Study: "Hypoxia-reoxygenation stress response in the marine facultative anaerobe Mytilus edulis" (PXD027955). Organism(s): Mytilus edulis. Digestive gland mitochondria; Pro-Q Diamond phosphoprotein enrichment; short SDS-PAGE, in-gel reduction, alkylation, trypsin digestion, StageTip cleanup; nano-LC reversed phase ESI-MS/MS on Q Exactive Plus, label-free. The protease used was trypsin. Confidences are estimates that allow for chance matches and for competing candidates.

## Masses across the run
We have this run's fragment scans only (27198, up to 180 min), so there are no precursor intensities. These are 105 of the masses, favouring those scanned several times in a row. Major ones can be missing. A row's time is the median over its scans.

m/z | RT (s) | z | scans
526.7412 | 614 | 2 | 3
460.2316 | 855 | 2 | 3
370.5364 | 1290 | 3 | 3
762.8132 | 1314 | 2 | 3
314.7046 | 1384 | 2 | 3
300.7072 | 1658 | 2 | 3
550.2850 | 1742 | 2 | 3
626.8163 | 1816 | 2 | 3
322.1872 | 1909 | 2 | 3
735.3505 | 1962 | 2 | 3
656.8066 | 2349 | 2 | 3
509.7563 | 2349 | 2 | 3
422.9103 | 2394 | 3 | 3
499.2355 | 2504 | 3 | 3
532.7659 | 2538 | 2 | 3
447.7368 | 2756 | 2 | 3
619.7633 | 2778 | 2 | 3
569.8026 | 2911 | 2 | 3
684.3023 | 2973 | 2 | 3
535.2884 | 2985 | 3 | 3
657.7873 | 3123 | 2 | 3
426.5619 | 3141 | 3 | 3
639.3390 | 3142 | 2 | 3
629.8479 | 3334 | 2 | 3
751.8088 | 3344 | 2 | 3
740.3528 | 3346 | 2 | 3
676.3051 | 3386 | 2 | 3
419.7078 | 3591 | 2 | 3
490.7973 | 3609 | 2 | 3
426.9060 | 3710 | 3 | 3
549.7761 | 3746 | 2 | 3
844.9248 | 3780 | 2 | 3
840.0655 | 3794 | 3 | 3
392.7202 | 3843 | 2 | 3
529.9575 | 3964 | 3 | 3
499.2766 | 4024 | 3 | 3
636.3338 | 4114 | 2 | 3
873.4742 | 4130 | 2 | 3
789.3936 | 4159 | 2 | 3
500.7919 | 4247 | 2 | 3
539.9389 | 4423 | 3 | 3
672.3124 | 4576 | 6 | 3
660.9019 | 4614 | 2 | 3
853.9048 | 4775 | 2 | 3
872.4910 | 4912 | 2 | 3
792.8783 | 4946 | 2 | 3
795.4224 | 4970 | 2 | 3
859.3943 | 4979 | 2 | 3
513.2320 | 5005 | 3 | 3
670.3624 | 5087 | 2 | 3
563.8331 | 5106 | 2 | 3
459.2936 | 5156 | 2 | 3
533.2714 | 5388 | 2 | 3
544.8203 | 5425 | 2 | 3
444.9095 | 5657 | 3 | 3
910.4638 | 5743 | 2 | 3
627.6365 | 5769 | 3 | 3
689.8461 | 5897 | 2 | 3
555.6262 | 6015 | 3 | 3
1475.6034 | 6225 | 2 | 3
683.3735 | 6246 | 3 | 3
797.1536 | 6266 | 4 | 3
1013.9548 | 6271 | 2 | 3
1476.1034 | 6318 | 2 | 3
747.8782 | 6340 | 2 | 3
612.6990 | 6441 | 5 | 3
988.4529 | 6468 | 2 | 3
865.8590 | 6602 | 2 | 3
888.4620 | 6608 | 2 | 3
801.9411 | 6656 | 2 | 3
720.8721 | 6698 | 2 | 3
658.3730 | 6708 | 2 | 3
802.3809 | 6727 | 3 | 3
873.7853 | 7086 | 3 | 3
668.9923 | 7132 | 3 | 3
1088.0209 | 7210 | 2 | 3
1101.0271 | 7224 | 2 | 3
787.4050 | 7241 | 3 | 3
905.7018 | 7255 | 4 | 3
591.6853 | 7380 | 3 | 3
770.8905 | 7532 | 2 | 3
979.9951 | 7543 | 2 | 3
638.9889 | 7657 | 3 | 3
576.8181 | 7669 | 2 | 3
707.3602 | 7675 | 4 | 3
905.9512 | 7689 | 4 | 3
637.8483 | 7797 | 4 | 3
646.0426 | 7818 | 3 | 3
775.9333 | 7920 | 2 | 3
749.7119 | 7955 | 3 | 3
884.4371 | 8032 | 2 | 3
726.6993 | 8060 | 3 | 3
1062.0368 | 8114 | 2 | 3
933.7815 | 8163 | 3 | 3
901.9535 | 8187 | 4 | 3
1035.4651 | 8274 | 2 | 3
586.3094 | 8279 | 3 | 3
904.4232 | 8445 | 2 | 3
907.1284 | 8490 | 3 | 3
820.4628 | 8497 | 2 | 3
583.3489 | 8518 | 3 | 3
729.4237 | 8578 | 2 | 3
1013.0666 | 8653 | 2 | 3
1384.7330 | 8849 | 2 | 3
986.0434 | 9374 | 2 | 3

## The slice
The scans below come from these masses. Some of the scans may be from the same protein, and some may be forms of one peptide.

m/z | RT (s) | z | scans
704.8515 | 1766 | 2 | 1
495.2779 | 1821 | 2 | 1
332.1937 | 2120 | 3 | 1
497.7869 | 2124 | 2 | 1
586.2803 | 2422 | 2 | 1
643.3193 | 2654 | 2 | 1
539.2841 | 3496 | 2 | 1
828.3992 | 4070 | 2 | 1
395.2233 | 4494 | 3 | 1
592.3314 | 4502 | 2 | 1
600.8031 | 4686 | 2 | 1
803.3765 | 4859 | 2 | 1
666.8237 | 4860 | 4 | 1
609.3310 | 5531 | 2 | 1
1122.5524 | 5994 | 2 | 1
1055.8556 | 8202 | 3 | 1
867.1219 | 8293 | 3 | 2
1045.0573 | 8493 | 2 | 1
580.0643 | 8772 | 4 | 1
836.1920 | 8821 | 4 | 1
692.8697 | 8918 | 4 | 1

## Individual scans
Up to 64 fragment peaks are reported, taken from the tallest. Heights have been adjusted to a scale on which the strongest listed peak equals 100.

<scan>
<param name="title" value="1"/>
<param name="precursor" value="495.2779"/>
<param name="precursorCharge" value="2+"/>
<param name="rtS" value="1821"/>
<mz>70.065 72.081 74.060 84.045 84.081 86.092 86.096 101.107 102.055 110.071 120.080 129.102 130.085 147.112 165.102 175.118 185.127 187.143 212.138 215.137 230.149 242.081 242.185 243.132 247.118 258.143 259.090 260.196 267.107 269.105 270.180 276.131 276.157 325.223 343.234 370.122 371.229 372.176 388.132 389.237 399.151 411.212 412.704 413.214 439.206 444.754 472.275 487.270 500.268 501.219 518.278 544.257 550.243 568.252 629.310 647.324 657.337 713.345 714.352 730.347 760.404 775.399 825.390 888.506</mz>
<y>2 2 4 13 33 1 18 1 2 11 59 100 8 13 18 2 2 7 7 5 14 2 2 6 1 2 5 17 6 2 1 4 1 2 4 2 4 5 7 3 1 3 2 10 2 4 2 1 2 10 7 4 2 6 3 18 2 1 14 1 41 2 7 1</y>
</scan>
Labelled peaks: 129.102 -> y1-H2O, 760.404 -> y6, 84.081 -> imm K-NH3, 86.096 -> imm L/I, 647.324 -> y5, 260.196 -> y2, 230.149 -> b2, 84.045 -> imm E-H2O, 147.112 -> y1, 501.219 -> internal-IEEE, 130.085 -> y1-NH3, 518.278 -> y4, 388.132 -> internal-EEE, 212.138 -> b2-H2O, 372.176 -> internal-IEE, 444.754 -> y7++, 74.060 -> a1, 343.234 -> b3, 371.229 -> y3-H2O, 389.237 -> y3, 629.310 -> y5-H2O, 370.122 -> internal-EEE-H2O, 325.223 -> b3-H2O, 102.055 -> imm E, 500.268 -> y4-H2O, 242.185 -> y2-H2O, 472.275 -> b4, 888.506 -> y7, 101.107 -> imm K
What it could be:
  TKIEEELK, near certain

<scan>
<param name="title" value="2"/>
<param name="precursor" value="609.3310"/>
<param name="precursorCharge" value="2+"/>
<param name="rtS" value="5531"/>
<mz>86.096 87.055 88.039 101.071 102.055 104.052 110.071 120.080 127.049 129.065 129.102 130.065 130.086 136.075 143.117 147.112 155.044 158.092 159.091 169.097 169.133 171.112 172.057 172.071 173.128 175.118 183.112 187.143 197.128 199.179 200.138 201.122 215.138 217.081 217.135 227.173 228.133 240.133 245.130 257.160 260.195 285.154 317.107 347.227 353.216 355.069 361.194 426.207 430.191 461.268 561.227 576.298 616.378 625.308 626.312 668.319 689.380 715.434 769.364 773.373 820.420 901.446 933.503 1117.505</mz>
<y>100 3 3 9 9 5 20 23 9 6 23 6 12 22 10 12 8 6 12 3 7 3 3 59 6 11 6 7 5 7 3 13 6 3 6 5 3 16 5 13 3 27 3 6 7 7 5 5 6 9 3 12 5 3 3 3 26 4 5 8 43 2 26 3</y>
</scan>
Labelled peaks: 86.096 -> imm L/I, 172.071 -> b2, 820.420 -> y7, 285.154 -> b3, 689.380 -> y6, 933.503 -> y8, 129.102 -> y1-H2O, 257.160 -> a3, 201.122 -> internal-SL, 147.112 -> y1, 130.086 -> y1-NH3, 576.298 -> y5, 461.268 -> y4, 155.044 -> b2-NH3, 199.179 -> internal-IL-CO, 173.128 -> internal-SL-CO, 217.135 -> internal-LM-CO, 430.191 -> internal-LDNS, 183.112 -> internal-SL-H2O, 347.227 -> y3, 104.052 -> imm M, 227.173 -> internal-IL, 245.130 -> internal-LM, 200.138 -> internal-NI-CO, 88.039 -> imm D, 87.055 -> imm N, 317.107 -> internal-DNS, 228.133 -> internal-NI, 260.195 -> y2
What it could be:
  GNILMLDNSLK, near certain

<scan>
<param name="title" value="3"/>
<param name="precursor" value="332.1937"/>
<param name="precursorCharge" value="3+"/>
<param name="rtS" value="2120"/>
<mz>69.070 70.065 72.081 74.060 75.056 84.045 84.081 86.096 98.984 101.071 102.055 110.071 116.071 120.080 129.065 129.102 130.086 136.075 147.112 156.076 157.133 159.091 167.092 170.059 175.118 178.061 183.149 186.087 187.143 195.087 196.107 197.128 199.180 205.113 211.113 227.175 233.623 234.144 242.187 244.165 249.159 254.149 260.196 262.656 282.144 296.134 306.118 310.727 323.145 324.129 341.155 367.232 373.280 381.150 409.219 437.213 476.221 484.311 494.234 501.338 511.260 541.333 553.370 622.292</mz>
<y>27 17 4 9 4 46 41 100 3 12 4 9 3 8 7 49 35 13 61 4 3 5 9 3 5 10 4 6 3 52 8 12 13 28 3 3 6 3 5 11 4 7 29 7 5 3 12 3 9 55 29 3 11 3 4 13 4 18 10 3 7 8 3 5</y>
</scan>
Labelled peaks: 86.096 -> imm L/I, 147.112 -> y1, 324.129 -> b3, 195.087 -> b2, 129.102 -> y1-H2O, 84.045 -> imm E-H2O, 84.081 -> imm K-NH3, 130.086 -> y1-NH3, 260.196 -> y2, 484.311 -> y4-NH3, 199.180 -> internal-II-CO, 437.213 -> b4, 306.118 -> b3-H2O, 101.071 -> imm Q, 373.280 -> y3, 494.234 -> b5, 110.071 -> imm H, 74.060 -> y1++, 167.092 -> a2, 541.333 -> y5-NH3, 186.087 -> internal-GQ, 622.292 -> b6, 242.187 -> y2-H2O, 102.055 -> imm E, 409.219 -> a4, 476.221 -> b5-H2O, 501.338 -> y4, 187.143 -> y3++, 227.175 -> internal-II, 296.134 -> a3
What it could be:
  GHEIGQIIK, near certain

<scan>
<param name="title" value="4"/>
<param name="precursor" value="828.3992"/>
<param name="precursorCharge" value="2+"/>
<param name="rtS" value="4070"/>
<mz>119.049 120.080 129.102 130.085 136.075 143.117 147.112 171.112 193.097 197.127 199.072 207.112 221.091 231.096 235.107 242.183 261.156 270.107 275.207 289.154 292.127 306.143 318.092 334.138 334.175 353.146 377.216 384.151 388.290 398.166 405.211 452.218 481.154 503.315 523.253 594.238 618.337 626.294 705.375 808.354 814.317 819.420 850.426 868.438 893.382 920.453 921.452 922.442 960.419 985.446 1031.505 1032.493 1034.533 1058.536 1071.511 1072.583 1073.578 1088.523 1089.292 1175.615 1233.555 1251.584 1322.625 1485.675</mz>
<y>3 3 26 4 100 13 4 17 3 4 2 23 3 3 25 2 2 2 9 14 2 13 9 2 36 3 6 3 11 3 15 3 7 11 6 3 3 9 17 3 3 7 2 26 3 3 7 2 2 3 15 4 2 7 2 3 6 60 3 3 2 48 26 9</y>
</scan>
Labelled peaks: 136.075 -> imm Y, 1088.523 -> y9, 1251.584 -> y10, 334.175 -> b3, 129.102 -> y1-H2O, 868.438 -> y7, 1322.625 -> y11, 235.107 -> internal-AY, 207.112 -> internal-AY-CO, 705.375 -> y6, 171.112 -> b2, 405.211 -> b4, 1031.505 -> y8, 143.117 -> a2, 306.143 -> internal-AYA, 503.315 -> y4, 388.290 -> y3, 275.207 -> y2, 1485.675 -> y12, 626.294 -> y10++, 318.092 -> internal-SDD, 481.154 -> internal-YSDD, 377.216 -> a4, 147.112 -> y1, 130.085 -> y1-NH3, 384.151 -> internal-YGY, 618.337 -> y5, 398.166 -> internal-YAY, 193.097 -> internal-YG-CO, 221.091 -> internal-YG, 850.426 -> y7-H2O, 292.127 -> internal-AYG, 242.183 -> internal-LK
What it could be:
  VAYAYGYYSDDLKK, near certain

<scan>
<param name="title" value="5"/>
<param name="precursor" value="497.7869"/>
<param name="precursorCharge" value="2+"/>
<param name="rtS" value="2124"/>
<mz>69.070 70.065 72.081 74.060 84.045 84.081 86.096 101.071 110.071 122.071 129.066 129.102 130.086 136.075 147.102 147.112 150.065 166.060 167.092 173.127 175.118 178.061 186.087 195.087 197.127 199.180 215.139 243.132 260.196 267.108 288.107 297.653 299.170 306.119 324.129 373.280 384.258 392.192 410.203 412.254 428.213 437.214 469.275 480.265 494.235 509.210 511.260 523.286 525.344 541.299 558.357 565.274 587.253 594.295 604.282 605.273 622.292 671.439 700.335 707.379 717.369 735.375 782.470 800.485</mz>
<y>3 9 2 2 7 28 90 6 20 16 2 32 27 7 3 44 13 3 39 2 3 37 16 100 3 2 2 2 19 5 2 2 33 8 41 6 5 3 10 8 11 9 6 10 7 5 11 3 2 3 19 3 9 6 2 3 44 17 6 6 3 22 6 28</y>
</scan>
The same neutral mass as scan 3, at another charge and at about the same time. Recurring here: scan 3's b2, b3, b4, b5, b6, y1, y2 and y3.
Labelled peaks: 195.087 -> b2, 86.096 -> imm L/I, 622.292 -> b6, 147.112 -> y1, 324.129 -> b3, 167.092 -> a2, 299.170 -> internal-IGQ, 129.102 -> y1-H2O, 84.081 -> imm K-NH3, 800.485 -> y7, 130.086 -> y1-NH3, 735.375 -> b7, 110.071 -> imm H, 260.196 -> y2, 558.357 -> y5, 671.439 -> y6, 186.087 -> internal-GQ, 428.213 -> internal-EIGQ, 437.214 -> b4, 306.119 -> b3-H2O, 412.254 -> internal-IGQI, 84.045 -> imm E-H2O, 494.235 -> b5, 469.275 -> y8++, 707.379 -> a7, 373.280 -> y3, 782.470 -> y7-H2O, 101.071 -> imm Q, 594.295 -> a6, 267.108 -> internal-HE, 717.369 -> b7-H2O, 215.139 -> internal-EI-CO, 604.282 -> b6-H2O, 243.132 -> internal-EI
What it could be:
  GHEIGQIIK, near certain

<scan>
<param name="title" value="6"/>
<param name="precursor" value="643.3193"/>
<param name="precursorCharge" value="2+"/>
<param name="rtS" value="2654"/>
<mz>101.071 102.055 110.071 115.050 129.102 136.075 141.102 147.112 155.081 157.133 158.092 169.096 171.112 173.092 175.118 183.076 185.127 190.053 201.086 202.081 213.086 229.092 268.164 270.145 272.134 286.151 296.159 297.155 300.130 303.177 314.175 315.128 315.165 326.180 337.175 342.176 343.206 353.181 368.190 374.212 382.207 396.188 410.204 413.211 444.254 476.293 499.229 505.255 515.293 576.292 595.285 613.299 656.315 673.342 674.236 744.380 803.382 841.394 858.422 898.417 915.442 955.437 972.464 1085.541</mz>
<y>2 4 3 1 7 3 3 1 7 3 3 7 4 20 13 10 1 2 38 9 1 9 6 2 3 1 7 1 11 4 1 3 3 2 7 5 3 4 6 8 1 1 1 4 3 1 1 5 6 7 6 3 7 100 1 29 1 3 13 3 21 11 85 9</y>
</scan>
Labelled peaks: 673.342 -> y6, 972.464 -> y10, 201.086 -> b2, 744.380 -> y7, 915.442 -> y9, 173.092 -> a2, 175.118 -> y1, 858.422 -> y8, 955.437 -> y10-NH3, 300.130 -> internal-GGNA, 183.076 -> b2-H2O, 1085.541 -> y11, 229.092 -> internal-GGN, 374.212 -> y3, 169.096 -> internal-AP, 576.292 -> y5, 656.315 -> y6-NH3, 296.159 -> b3-H2O, 337.175 -> y6++, 595.285 -> b7-H2O, 505.255 -> y4, 342.176 -> internal-IGGN, 303.177 -> y2, 171.112 -> internal-IG, 353.181 -> b4-H2O, 102.055 -> a1, 157.133 -> internal-AI-CO, 141.102 -> internal-AP-CO, 158.092 -> y1-NH3, 613.299 -> b7, 841.394 -> y8-NH3, 898.417 -> y9-NH3, 101.071 -> imm Q, 314.175 -> b3, 410.204 -> b5-H2O, 115.050 -> internal-GG, 286.151 -> y2-NH3, 499.229 -> internal-PAMAQ, 185.127 -> internal-AI
What it could be:
  EAIGGNAPAMAQR, near certain

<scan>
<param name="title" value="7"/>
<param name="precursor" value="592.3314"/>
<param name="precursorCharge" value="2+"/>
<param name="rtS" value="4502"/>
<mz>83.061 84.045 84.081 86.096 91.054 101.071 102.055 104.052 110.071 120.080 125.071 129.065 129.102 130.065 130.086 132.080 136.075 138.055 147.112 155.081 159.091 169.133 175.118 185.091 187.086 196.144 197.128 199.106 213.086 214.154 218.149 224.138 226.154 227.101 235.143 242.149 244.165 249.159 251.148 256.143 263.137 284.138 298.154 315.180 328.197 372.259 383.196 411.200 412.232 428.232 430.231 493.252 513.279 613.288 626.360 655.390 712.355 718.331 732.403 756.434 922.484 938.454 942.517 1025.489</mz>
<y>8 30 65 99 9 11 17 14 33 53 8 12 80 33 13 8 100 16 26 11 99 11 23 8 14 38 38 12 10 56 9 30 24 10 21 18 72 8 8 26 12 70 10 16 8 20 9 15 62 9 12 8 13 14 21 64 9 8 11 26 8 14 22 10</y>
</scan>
Labelled peaks: 159.091 -> imm W, 86.096 -> imm L/I, 129.102 -> y1-H2O, 244.165 -> y2, 84.081 -> imm K-NH3, 655.390 -> y5, 412.232 -> internal-PWK, 214.154 -> a2, 84.045 -> imm Q-NH3, 224.138 -> b2-H2O, 147.112 -> y1, 756.434 -> y6, 226.154 -> y2-H2O, 942.517 -> y7, 372.259 -> y3, 242.149 -> b2, 411.200 -> b3-NH3, 130.086 -> y1-NH3, 513.279 -> internal-TPWK, 101.071 -> a1, 428.232 -> b3, 328.197 -> y5++, 922.484 -> b7-H2O
What it could be:
  QLWTPWKPK, near certain

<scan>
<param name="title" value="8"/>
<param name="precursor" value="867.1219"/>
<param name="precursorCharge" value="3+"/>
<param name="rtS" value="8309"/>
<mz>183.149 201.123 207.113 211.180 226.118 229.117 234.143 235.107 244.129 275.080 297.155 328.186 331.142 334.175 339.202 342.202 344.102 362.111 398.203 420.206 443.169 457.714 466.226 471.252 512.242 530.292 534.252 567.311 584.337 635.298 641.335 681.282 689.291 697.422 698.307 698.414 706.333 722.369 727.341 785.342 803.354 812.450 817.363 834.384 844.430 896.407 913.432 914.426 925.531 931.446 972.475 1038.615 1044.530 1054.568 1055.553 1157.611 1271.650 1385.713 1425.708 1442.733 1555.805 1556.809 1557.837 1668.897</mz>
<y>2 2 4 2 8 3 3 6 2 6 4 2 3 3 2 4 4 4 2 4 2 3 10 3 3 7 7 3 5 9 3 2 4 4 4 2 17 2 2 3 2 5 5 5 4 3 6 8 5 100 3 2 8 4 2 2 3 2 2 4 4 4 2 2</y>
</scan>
Labelled peaks: 931.446 -> y9, 706.333 -> y7, 466.226 -> y9++, 635.298 -> y6, 914.426 -> y9-NH3, 226.118 -> internal-PQ, 1044.530 -> y10, 534.252 -> y5, 913.432 -> y9-H2O, 275.080 -> internal-C(+57.02)N, 817.363 -> y8-NH3, 834.384 -> y8, 362.111 -> internal-C(+57.02)NS, 297.155 -> internal-PQA, 1556.809 -> b14 iso1, 344.102 -> internal-C(+57.02)NS-H2O, 1442.733 -> b13, 1555.805 -> b14, 420.206 -> y4, 342.202 -> internal-LDI, 471.252 -> internal-LDKN, 234.143 -> y2, 1271.650 -> y12, 972.475 -> b9, 512.242 -> internal-PQATN, 457.714 -> y9-NH3++, 229.117 -> internal-LD, 331.142 -> b3, 328.186 -> internal-VLD, 1668.897 -> b15, 398.203 -> internal-PQAT, 244.129 -> internal-DK, 339.202 -> internal-IPQ, 201.123 -> internal-LD-CO, 1157.611 -> y11, 1425.708 -> b13-NH3, 727.341 -> b7-NH3
What it could be:
  GIC(+57.02)NSVLDILDKNLIPQATNGESK, near certain

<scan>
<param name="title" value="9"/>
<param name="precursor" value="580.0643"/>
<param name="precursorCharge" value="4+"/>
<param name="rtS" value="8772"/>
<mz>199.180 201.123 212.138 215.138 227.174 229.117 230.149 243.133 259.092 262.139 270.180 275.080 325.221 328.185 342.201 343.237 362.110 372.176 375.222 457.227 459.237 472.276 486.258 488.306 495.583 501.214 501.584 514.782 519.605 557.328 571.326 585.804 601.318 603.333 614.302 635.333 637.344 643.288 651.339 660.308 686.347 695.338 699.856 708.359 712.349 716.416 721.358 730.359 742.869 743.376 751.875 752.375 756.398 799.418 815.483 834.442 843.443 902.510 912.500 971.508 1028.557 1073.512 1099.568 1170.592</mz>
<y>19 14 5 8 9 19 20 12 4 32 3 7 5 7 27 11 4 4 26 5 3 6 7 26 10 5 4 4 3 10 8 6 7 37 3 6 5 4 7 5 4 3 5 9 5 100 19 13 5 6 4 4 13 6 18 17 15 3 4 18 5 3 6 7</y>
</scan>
Relative to scan 1, the neutral mass is about 1327.69 Da heavier. Recurring here: scan 1's b2, b3 and b4.
Labelled peaks: 716.416 -> y6, 603.333 -> y5, 262.139 -> y2, 342.201 -> internal-LDI, 375.222 -> y3, 488.306 -> y4, 230.149 -> b2, 229.117 -> internal-LD, 815.483 -> y7, 843.443 -> b7, 201.123 -> internal-LD-CO, 730.359 -> b6, 243.133 -> internal-IE, 343.237 -> b3, 708.359 -> b12++, 215.138 -> internal-IE-CO, 571.326 -> b10++, 601.318 -> b5, 651.339 -> b11++, 328.185 -> internal-VLD, 275.080 -> internal-C(+57.02)N, 472.276 -> b4, 743.376 -> b13-H2O++ iso1, 325.221 -> b3-H2O, 742.869 -> b13-H2O++, 501.214 -> internal-IEEE, 1028.557 -> b9, 712.349 -> b6-H2O, 457.227 -> internal-DILD, 212.138 -> b2-H2O, 501.584 -> b13+++, 362.110 -> internal-C(+57.02)NS, 259.092 -> internal-EE, 514.782 -> b9++, 752.375 -> b13++ iso1, 372.176 -> internal-IEE, 751.875 -> b13++, 902.510 -> y8, 459.237 -> internal-KGIC(+57.02)
What it could be:
  TKIEEELKGIC(+57.02)NSVLDILDK, near certain
Probable co-eluting peptide: LILEVAQHLGENFVR/3 at m/z 579.99, with 227.174 -> b2, 721.358 -> y6, 834.442 -> y7, 971.508 -> y8, 1170.592 -> y10

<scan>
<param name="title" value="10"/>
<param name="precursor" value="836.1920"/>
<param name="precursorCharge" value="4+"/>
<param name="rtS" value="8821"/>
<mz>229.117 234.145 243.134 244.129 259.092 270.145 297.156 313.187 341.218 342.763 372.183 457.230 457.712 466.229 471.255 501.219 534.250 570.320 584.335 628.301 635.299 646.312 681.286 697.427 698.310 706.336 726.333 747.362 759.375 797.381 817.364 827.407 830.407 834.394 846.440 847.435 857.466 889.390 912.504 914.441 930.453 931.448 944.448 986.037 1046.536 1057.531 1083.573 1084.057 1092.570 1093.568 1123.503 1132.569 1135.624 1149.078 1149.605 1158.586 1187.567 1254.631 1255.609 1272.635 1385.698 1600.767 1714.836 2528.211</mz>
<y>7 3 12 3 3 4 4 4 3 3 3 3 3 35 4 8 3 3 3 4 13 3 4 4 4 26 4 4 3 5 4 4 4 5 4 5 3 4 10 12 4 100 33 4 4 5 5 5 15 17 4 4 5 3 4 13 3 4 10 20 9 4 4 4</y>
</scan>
Labelled peaks: 931.448 -> y9, 466.229 -> y9++, 706.336 -> y7, 1092.570 -> b19++, 635.299 -> y6, 243.134 -> b2, 1255.609 -> b11-H2O, 912.504 -> b8, 501.219 -> b4, 229.117 -> internal-LD, 1084.057 -> b19-NH3++, 834.394 -> y8, 297.156 -> internal-PQA, 628.301 -> b11-H2O++, 471.255 -> internal-LDKN, 817.364 -> y8-NH3, 1254.631 -> y12-NH3, 341.218 -> internal-NLI, 534.250 -> y5, 244.129 -> internal-DK, 234.145 -> y2, 457.230 -> internal-DILD, 259.092 -> internal-EE, 457.712 -> y9-NH3++
What it could be:
  IEEELKGIC(+57.02)NSVLDILDKNLIPQATNGESK with an M+1 precursor, toss-up
  IEEELKGIC(+57.02)NSVLDILDKN(+0.98)LIPQATNGESK, long shot
The extra dalton could be deamidation or an isotope peak.

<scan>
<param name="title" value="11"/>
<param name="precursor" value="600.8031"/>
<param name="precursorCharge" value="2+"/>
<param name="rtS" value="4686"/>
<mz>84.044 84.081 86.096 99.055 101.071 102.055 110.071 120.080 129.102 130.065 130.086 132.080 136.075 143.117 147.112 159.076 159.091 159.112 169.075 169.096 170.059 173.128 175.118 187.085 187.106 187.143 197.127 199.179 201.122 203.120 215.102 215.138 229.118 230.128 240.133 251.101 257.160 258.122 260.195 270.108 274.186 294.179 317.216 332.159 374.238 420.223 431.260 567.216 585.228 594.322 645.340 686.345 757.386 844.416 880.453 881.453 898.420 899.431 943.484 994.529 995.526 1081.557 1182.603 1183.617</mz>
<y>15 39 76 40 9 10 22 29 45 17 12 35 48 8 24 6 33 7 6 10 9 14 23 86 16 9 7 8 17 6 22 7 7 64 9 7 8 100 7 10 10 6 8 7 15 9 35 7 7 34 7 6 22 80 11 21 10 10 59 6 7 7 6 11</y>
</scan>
Labelled peaks: 258.122 -> b2, 844.416 -> y8, 86.096 -> imm L/I, 230.128 -> a2, 943.484 -> y9, 136.075 -> imm Y, 129.102 -> y1-H2O, 84.081 -> imm K-NH3, 431.260 -> y5, 594.322 -> y6, 159.091 -> imm W, 147.112 -> y1, 757.386 -> y7, 187.106 -> internal-VS, 374.238 -> y4, 130.086 -> y1-NH3, 169.096 -> internal-VS-H2O, 317.216 -> y3, 260.195 -> y2, 251.101 -> internal-SY, 159.112 -> internal-VS-CO
What it could be:
  AWVSYYGGGIK, near certain

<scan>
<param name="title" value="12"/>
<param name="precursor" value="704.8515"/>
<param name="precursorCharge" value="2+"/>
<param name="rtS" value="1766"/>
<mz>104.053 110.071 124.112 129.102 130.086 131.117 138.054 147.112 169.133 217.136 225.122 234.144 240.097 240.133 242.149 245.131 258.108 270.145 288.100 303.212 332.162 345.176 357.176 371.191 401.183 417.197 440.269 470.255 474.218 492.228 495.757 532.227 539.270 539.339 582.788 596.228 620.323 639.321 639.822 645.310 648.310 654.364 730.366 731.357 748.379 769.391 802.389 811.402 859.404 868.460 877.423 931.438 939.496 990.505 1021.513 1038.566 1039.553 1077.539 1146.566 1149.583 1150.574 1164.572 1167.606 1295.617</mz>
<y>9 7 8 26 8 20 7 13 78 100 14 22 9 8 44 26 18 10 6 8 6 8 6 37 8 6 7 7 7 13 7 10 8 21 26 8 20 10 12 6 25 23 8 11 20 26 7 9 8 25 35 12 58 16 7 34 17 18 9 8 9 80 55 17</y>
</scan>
Labelled peaks: 217.136 -> a2, 1164.572 -> y10, 877.423 -> y7, 245.131 -> b2, 129.102 -> y1-H2O, 582.788 -> y10++, 648.310 -> y11++, 234.144 -> y2, 748.379 -> y6, 620.323 -> y5, 1077.539 -> y9, 258.108 -> internal-EQ, 1295.617 -> y11, 990.505 -> y8, 147.112 -> y1, 492.228 -> y4, 731.357 -> y6-NH3, 104.053 -> imm M, 240.097 -> internal-EQ-H2O, 1146.566 -> y10-H2O, 130.086 -> y1-NH3, 345.176 -> y3-H2O, 401.183 -> b4-H2O, 539.270 -> y9++, 730.366 -> y6-H2O, 474.218 -> y4-H2O, 495.757 -> y8++, 332.162 -> b3, 417.197 -> internal-SSLE
What it could be:
  IMSSLEQKEESK, near certain
Probable co-eluting peptide: IQEVAVDDVHRK/2 at m/z 704.88, with 242.149 -> b2, 303.212 -> y2, 371.191 -> b3, 440.269 -> y3, 539.339 -> y4, 654.364 -> y5, 769.391 -> y6, 868.460 -> y7, 939.496 -> y8, 1038.566 -> y9, 1167.606 -> y10

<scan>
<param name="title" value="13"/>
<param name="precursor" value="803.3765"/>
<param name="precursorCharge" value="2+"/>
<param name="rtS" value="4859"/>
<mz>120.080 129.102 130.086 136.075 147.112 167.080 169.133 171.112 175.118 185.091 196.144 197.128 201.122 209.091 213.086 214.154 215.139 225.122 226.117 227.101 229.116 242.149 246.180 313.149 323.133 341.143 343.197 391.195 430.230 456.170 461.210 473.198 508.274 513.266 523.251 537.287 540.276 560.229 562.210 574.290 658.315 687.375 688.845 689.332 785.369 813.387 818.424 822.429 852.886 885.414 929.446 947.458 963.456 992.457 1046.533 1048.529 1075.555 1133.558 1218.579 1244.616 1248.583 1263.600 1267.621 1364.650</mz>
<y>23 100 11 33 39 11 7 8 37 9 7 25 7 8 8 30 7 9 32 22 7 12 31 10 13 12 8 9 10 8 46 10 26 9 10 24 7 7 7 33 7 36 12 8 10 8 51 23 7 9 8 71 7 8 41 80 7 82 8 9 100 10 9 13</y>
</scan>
Labelled peaks: 1248.583 -> y11, 1133.558 -> y10, 947.458 -> y8, 818.424 -> y7, 461.210 -> y4, 1046.533 -> y9, 175.118 -> y1, 687.375 -> y6, 574.290 -> y5, 341.143 -> b3-NH3, 688.845 -> y12++, 430.230 -> internal-KDSV, 473.198 -> b4, 456.170 -> b4-NH3, 929.446 -> y8-H2O, 171.112 -> internal-IG, 560.229 -> b5, 229.116 -> internal-VE, 201.122 -> internal-VE-CO
What it could be:
  DNKDSVEMIIGNDR, near certain

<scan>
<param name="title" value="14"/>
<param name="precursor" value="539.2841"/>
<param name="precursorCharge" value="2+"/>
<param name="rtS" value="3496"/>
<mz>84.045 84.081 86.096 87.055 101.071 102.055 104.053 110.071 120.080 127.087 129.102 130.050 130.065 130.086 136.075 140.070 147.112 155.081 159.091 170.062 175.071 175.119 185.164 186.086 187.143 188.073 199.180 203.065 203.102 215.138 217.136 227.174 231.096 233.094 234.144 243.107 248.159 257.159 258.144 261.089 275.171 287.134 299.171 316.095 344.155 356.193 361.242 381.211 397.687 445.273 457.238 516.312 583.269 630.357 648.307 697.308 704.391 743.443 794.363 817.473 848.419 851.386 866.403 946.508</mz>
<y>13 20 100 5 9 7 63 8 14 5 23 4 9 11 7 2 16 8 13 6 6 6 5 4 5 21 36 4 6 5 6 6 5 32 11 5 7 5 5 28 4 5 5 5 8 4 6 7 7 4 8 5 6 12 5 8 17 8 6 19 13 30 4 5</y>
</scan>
Labelled peaks: 86.096 -> imm L/I, 104.053 -> imm M, 233.094 -> a2, 261.089 -> b2, 129.102 -> y1-H2O, 84.081 -> imm K-NH3, 817.473 -> y8, 704.391 -> y7, 147.112 -> y1, 84.045 -> imm E-H2O, 130.086 -> y1-NH3, 344.155 -> internal-GTNA, 248.159 -> y2, 102.055 -> imm E, 361.242 -> y3, 187.143 -> internal-IT-CO, 215.138 -> internal-IT, 287.134 -> internal-TNA, 299.171 -> internal-NAI, 946.508 -> y9, 87.055 -> imm N, 186.086 -> internal-NA
What it could be:
  MELGTNAITK, near certain

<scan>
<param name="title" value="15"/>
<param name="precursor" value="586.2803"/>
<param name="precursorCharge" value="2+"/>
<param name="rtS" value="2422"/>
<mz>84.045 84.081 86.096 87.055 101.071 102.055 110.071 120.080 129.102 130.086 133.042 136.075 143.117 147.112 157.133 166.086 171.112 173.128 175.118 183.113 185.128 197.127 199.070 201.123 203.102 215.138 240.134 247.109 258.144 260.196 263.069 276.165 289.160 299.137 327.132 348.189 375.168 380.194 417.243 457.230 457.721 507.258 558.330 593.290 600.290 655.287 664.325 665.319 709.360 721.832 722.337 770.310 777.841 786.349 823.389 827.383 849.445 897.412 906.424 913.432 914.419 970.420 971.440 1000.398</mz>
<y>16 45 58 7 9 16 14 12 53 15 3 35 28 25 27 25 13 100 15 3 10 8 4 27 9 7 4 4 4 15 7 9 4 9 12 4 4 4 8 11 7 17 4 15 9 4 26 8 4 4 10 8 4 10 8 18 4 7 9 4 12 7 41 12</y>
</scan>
Labelled peaks: 173.128 -> a2, 86.096 -> imm L/I, 971.440 -> y9, 136.075 -> imm Y, 143.117 -> internal-LG-CO, 201.123 -> b2, 664.325 -> y6, 827.383 -> y7, 84.045 -> imm E-H2O, 102.055 -> imm E, 593.290 -> y5, 175.118 -> y1, 171.112 -> internal-LG, 914.419 -> y8, 276.165 -> y2, 258.144 -> b3, 240.134 -> b3-H2O, 183.113 -> b2-H2O
What it could be:
  SLGSYATSETR, near certain

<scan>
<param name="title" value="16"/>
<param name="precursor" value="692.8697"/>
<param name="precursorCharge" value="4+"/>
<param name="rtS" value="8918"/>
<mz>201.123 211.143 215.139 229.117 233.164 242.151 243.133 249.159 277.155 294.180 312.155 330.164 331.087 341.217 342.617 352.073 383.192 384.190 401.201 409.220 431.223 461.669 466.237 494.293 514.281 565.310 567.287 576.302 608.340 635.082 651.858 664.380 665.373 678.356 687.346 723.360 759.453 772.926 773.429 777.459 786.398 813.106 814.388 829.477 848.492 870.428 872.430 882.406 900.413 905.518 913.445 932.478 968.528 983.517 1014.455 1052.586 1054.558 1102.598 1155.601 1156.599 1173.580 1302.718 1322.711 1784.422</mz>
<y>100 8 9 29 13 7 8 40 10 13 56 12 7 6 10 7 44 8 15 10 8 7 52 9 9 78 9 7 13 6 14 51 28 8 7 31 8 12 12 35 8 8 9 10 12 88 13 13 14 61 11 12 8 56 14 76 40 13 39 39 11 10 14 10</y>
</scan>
Labelled peaks: 900.413 -> b8, 1014.455 -> b9, 651.858 -> y11++, 1102.598 -> y9, 233.164 -> a2, 882.406 -> b8-H2O, 872.430 -> a8, 773.429 -> y13++ iso1, 772.926 -> y13++, 829.477 -> y14++, 1302.718 -> y11, 494.293 -> y8++, 759.453 -> y6
What it could be:
  FIVHSDNSNPLLETVDDLEKEILK, very likely

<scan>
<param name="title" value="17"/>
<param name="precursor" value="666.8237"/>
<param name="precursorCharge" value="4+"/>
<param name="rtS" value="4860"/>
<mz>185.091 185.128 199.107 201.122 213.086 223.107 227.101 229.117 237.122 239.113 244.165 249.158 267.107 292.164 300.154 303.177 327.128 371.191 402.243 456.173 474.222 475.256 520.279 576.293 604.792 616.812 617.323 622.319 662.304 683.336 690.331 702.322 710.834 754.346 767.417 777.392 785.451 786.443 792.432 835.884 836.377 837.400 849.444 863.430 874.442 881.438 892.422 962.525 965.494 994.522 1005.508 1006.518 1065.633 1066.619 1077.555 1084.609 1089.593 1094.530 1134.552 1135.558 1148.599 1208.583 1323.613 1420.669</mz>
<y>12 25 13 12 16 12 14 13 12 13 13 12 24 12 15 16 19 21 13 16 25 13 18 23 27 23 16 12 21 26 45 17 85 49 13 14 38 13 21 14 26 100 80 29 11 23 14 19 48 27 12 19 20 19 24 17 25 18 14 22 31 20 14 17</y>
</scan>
Labelled peaks: 837.400 -> y6, 710.834 -> y11++, 754.346 -> y12++, 965.494 -> y7, 690.331 -> y5, 863.430 -> b7-H2O, 994.522 -> b8, 604.792 -> y9++, 683.336 -> b5, 474.222 -> y11+++, 881.438 -> b7, 576.293 -> y4, 662.304 -> y10++, 1208.583 -> y9, 327.128 -> internal-PDN, 520.279 -> b4, 1094.530 -> y8, 702.322 -> y11-NH3++, 1420.669 -> y11, 303.177 -> y2, 456.173 -> internal-PDNE, 213.086 -> internal-PD, 835.884 -> y13++, 1323.613 -> y10, 892.422 -> y14++, 199.107 -> internal-PT, 475.256 -> internal-YPTL, 402.243 -> y3, 229.117 -> internal-VE, 185.091 -> internal-SP, 201.122 -> internal-VE-CO, 292.164 -> b2
What it could be:
  YKVEYPTLYSPDNEKFNC(+71.04)VQR, very likely

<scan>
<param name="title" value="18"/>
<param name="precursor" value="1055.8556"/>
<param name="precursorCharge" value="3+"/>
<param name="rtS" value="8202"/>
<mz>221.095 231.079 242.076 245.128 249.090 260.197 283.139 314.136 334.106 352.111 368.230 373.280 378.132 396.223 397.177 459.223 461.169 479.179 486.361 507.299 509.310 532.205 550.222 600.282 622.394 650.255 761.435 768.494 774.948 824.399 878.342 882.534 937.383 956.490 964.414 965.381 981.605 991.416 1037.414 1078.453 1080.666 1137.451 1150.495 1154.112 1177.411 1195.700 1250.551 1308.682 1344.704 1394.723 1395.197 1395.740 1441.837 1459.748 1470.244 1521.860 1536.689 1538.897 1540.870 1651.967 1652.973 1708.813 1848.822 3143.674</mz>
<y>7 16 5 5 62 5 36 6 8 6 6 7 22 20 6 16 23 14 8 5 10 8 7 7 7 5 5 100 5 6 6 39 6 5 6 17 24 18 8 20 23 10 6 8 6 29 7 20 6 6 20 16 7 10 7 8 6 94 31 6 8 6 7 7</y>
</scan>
Labelled peaks: 768.494 -> y7, 1538.897 -> y14, 249.090 -> b2, 882.534 -> y8, 283.139 -> internal-PGQ, 1195.700 -> y11, 981.605 -> y9, 1080.666 -> y10, 461.169 -> b4-H2O, 378.132 -> b3, 396.223 -> internal-PGQI, 1308.682 -> y24++, 231.079 -> b2-H2O, 459.223 -> internal-PFVD, 479.179 -> b4, 509.310 -> internal-PGQIL, 486.361 -> y4, 1521.860 -> y14-NH3, 1652.973 -> y15 iso1, 532.205 -> b5-H2O, 221.095 -> a2, 373.280 -> y3, 622.394 -> internal-PGQILL, 550.222 -> b5, 1441.837 -> y13, 1394.723 -> y26++, 314.136 -> b3-CH4SO, 1651.967 -> y15, 260.197 -> y2, 245.128 -> internal-PF, 761.435 -> y14-NH3++
What it could be:
  M(+15.99)TETASGGNYYADHLPFVDVVNPGQILLK, near certain

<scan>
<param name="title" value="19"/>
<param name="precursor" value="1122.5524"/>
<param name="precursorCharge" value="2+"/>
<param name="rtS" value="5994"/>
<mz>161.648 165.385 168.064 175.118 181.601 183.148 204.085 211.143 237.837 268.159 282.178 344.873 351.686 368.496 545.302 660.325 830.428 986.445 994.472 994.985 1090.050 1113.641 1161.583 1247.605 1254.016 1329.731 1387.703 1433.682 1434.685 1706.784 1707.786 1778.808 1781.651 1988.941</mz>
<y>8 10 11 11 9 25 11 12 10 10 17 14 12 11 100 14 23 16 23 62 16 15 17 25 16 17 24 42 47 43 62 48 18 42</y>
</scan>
Labelled peaks: 545.302 -> y5, 1707.786 -> y17, 994.985 -> y20++, 1778.808 -> y18, 1434.685 -> y14, 1988.941 -> y20, 183.148 -> internal-PL-CO, 830.428 -> y8, 1161.583 -> y11, 986.445 -> y20-NH3++, 660.325 -> y6, 211.143 -> internal-PL, 175.118 -> y1
What it could be:
  GVVPLAGTDGESTTQ(+0.98)GLDGLAER, likely

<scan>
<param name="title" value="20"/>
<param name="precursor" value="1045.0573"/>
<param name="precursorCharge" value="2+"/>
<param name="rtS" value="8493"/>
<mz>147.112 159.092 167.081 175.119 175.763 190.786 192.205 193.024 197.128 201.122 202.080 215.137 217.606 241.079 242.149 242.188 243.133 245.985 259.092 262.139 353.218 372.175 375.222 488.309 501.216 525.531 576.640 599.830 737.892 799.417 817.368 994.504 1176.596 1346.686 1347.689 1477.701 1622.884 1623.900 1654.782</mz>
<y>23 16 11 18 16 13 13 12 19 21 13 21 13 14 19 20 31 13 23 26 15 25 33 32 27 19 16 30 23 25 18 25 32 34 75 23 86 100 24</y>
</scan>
Labelled peaks: 1347.689 -> y12 iso1, 1346.686 -> y12, 375.222 -> y3, 488.309 -> y4, 1176.596 -> y10, 243.133 -> b2, 501.216 -> b4, 262.139 -> y2, 799.417 -> b7, 372.175 -> b3, 147.112 -> y1, 737.892 -> y13++, 215.137 -> a2
What it could be:
  IEEELKGIC(+57.02)NSVLDILDK with an M+1 precursor, near certain

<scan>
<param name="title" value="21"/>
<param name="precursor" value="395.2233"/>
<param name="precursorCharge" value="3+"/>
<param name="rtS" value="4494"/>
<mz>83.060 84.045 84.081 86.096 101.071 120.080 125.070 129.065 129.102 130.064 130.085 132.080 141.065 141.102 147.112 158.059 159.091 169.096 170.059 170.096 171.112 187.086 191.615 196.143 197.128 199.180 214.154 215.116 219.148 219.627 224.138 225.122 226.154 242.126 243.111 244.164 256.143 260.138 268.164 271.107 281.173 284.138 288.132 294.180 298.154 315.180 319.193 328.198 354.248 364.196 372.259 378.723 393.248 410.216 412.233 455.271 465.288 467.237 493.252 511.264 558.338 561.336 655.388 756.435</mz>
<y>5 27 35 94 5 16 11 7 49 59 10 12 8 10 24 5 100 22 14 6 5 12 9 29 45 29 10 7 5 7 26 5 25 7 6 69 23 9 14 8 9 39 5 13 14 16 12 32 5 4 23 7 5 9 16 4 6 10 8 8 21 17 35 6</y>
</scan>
The same neutral mass as scan 7, in a different charge state and at about the same time. Recurring here: that scan's y1, y2, y3, y5, y5++ and y6.
Labelled peaks: 159.091 -> imm W, 86.096 -> imm L/I, 244.164 -> y2, 129.102 -> y1-H2O, 284.138 -> internal-PW, 84.081 -> imm K-NH3, 655.388 -> y5, 328.198 -> y5++, 84.045 -> imm Q-NH3, 224.138 -> b2-H2O, 226.154 -> y2-H2O, 147.112 -> y1, 256.143 -> internal-PW-CO, 372.259 -> y3, 558.338 -> y4, 315.180 -> internal-WK, 412.233 -> internal-PWK, 214.154 -> a2, 130.085 -> y1-NH3, 410.216 -> b3-H2O, 260.138 -> internal-WT-CO, 511.264 -> b4-H2O, 378.723 -> y6++, 756.435 -> y6, 354.248 -> y3-H2O, 288.132 -> internal-WT, 225.122 -> b2-NH3, 101.071 -> a1
What it could be:
  QLWTPWKPK, near certain

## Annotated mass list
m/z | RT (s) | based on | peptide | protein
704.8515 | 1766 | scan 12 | IMSSLEQKEESK | 14-3-3 protein epsilon (A0A8S3UF93)
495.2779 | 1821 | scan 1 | TKIEEELK | 14-3-3 protein epsilon (A0A8S3UF93)
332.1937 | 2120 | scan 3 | GHEIGQIIK | Phospholipid scramblase (A0A8S3S5J4)
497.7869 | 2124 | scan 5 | GHEIGQIIK | Phospholipid scramblase (A0A8S3S5J4)
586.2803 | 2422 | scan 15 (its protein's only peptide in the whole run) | SLGSYATSETR | protein disulfide-isomerase (A0A8S3QWD7) (rests on one peptide)
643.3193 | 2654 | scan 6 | EAIGGNAPAMAQR | ADPGK (A0A8S3THE2)
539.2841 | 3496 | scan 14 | MELGTNAITK | TRIM2_3 (A0A8S3SQ87)
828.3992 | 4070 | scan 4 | VAYAYGYYSDDLKK | Glutathione S-transferase 3, mitochondrial (A0A8S3VIE3)
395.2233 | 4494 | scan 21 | QLWTPWKPK | Phospholipid scramblase (A0A8S3S5J4)
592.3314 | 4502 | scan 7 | QLWTPWKPK | Phospholipid scramblase (A0A8S3S5J4)
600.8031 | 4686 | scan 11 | AWVSYYGGGIK | TRIM2_3 (A0A8S3SQ87)
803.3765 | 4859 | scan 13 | DNKDSVEMIIGNDR | Poly [ADP-ribose] polymerase (A0A8S3TGB5)
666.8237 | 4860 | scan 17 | YKVEYPTLYSPDNEKFNC(+71.04)VQR | Glutathione S-transferase 3, mitochondrial (A0A8S3VIE3)
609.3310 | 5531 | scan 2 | GNILMLDNSLK | TRIM2_3 (A0A8S3SQ87)
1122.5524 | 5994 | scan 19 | GVVPLAGTDGESTTQ(+0.98)GLDGLAER (uncertain) | Fructose-bisphosphate aldolase (A0A8S3TR72), if the peptide is right
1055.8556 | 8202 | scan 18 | M(+15.99)TETASGGNYYADHLPFVDVVNPGQILLK | Poly [ADP-ribose] polymerase (A0A8S3TGB5)
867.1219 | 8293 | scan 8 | GIC(+57.02)NSVLDILDKNLIPQATNGESK | 14-3-3 protein epsilon (A0A8S3UF93)
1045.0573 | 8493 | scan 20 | IEEELKGIC(+57.02)NSVLDILDK with an M+1 precursor | 14-3-3 protein epsilon (A0A8S3UF93)
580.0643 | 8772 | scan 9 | TKIEEELKGIC(+57.02)NSVLDILDK | 14-3-3 protein epsilon (A0A8S3UF93)
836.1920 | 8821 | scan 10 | IEEELKGIC(+57.02)NSVLDILDKNLIPQATNGESK with an M+1 precursor (uncertain) | 14-3-3 protein epsilon (A0A8S3UF93)
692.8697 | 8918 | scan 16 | FIVHSDNSNPLLETVDDLEKEILK | ADPGK (A0A8S3THE2)

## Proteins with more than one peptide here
- Scans 1, 8, 9, 10, 12 and 20: 6 peptides of 14-3-3 protein epsilon (MEDL_53474, A0A8S3UF93). These scans cover residues 62-73 and 87-118 of its 256 residues.
- Scans 2, 11 and 14: 3 peptides of TRIM2_3 (MEDL_35668, A0A8S3SQ87). These scans cover residues 307-316, 325-335 and 519-529 of its 582 residues.
- Scans 3, 5, 7 and 21: 2 peptides of Phospholipid scramblase (MEDL_27430, A0A8S3S5J4). These scans cover residues 136-144 and 181-189 of its 237 residues.
- Scans 4 and 17: 2 peptides of Glutathione S-transferase 3, mitochondrial (MEDL_67844, A0A8S3VIE3). These scans cover residues 66-86 and 125-138 of its 172 residues.
- Scans 6 and 16: 2 peptides of ADPGK (MEDL_43337, A0A8S3THE2). These scans cover residues 136-148 and 209-232 of its 476 residues.
- Scans 13 and 18: 2 peptides of Poly [ADP-ribose] polymerase (MEDL_43402, A0A8S3TGB5). These scans cover residues 245-273 and 1384-1397 of its 1746 residues.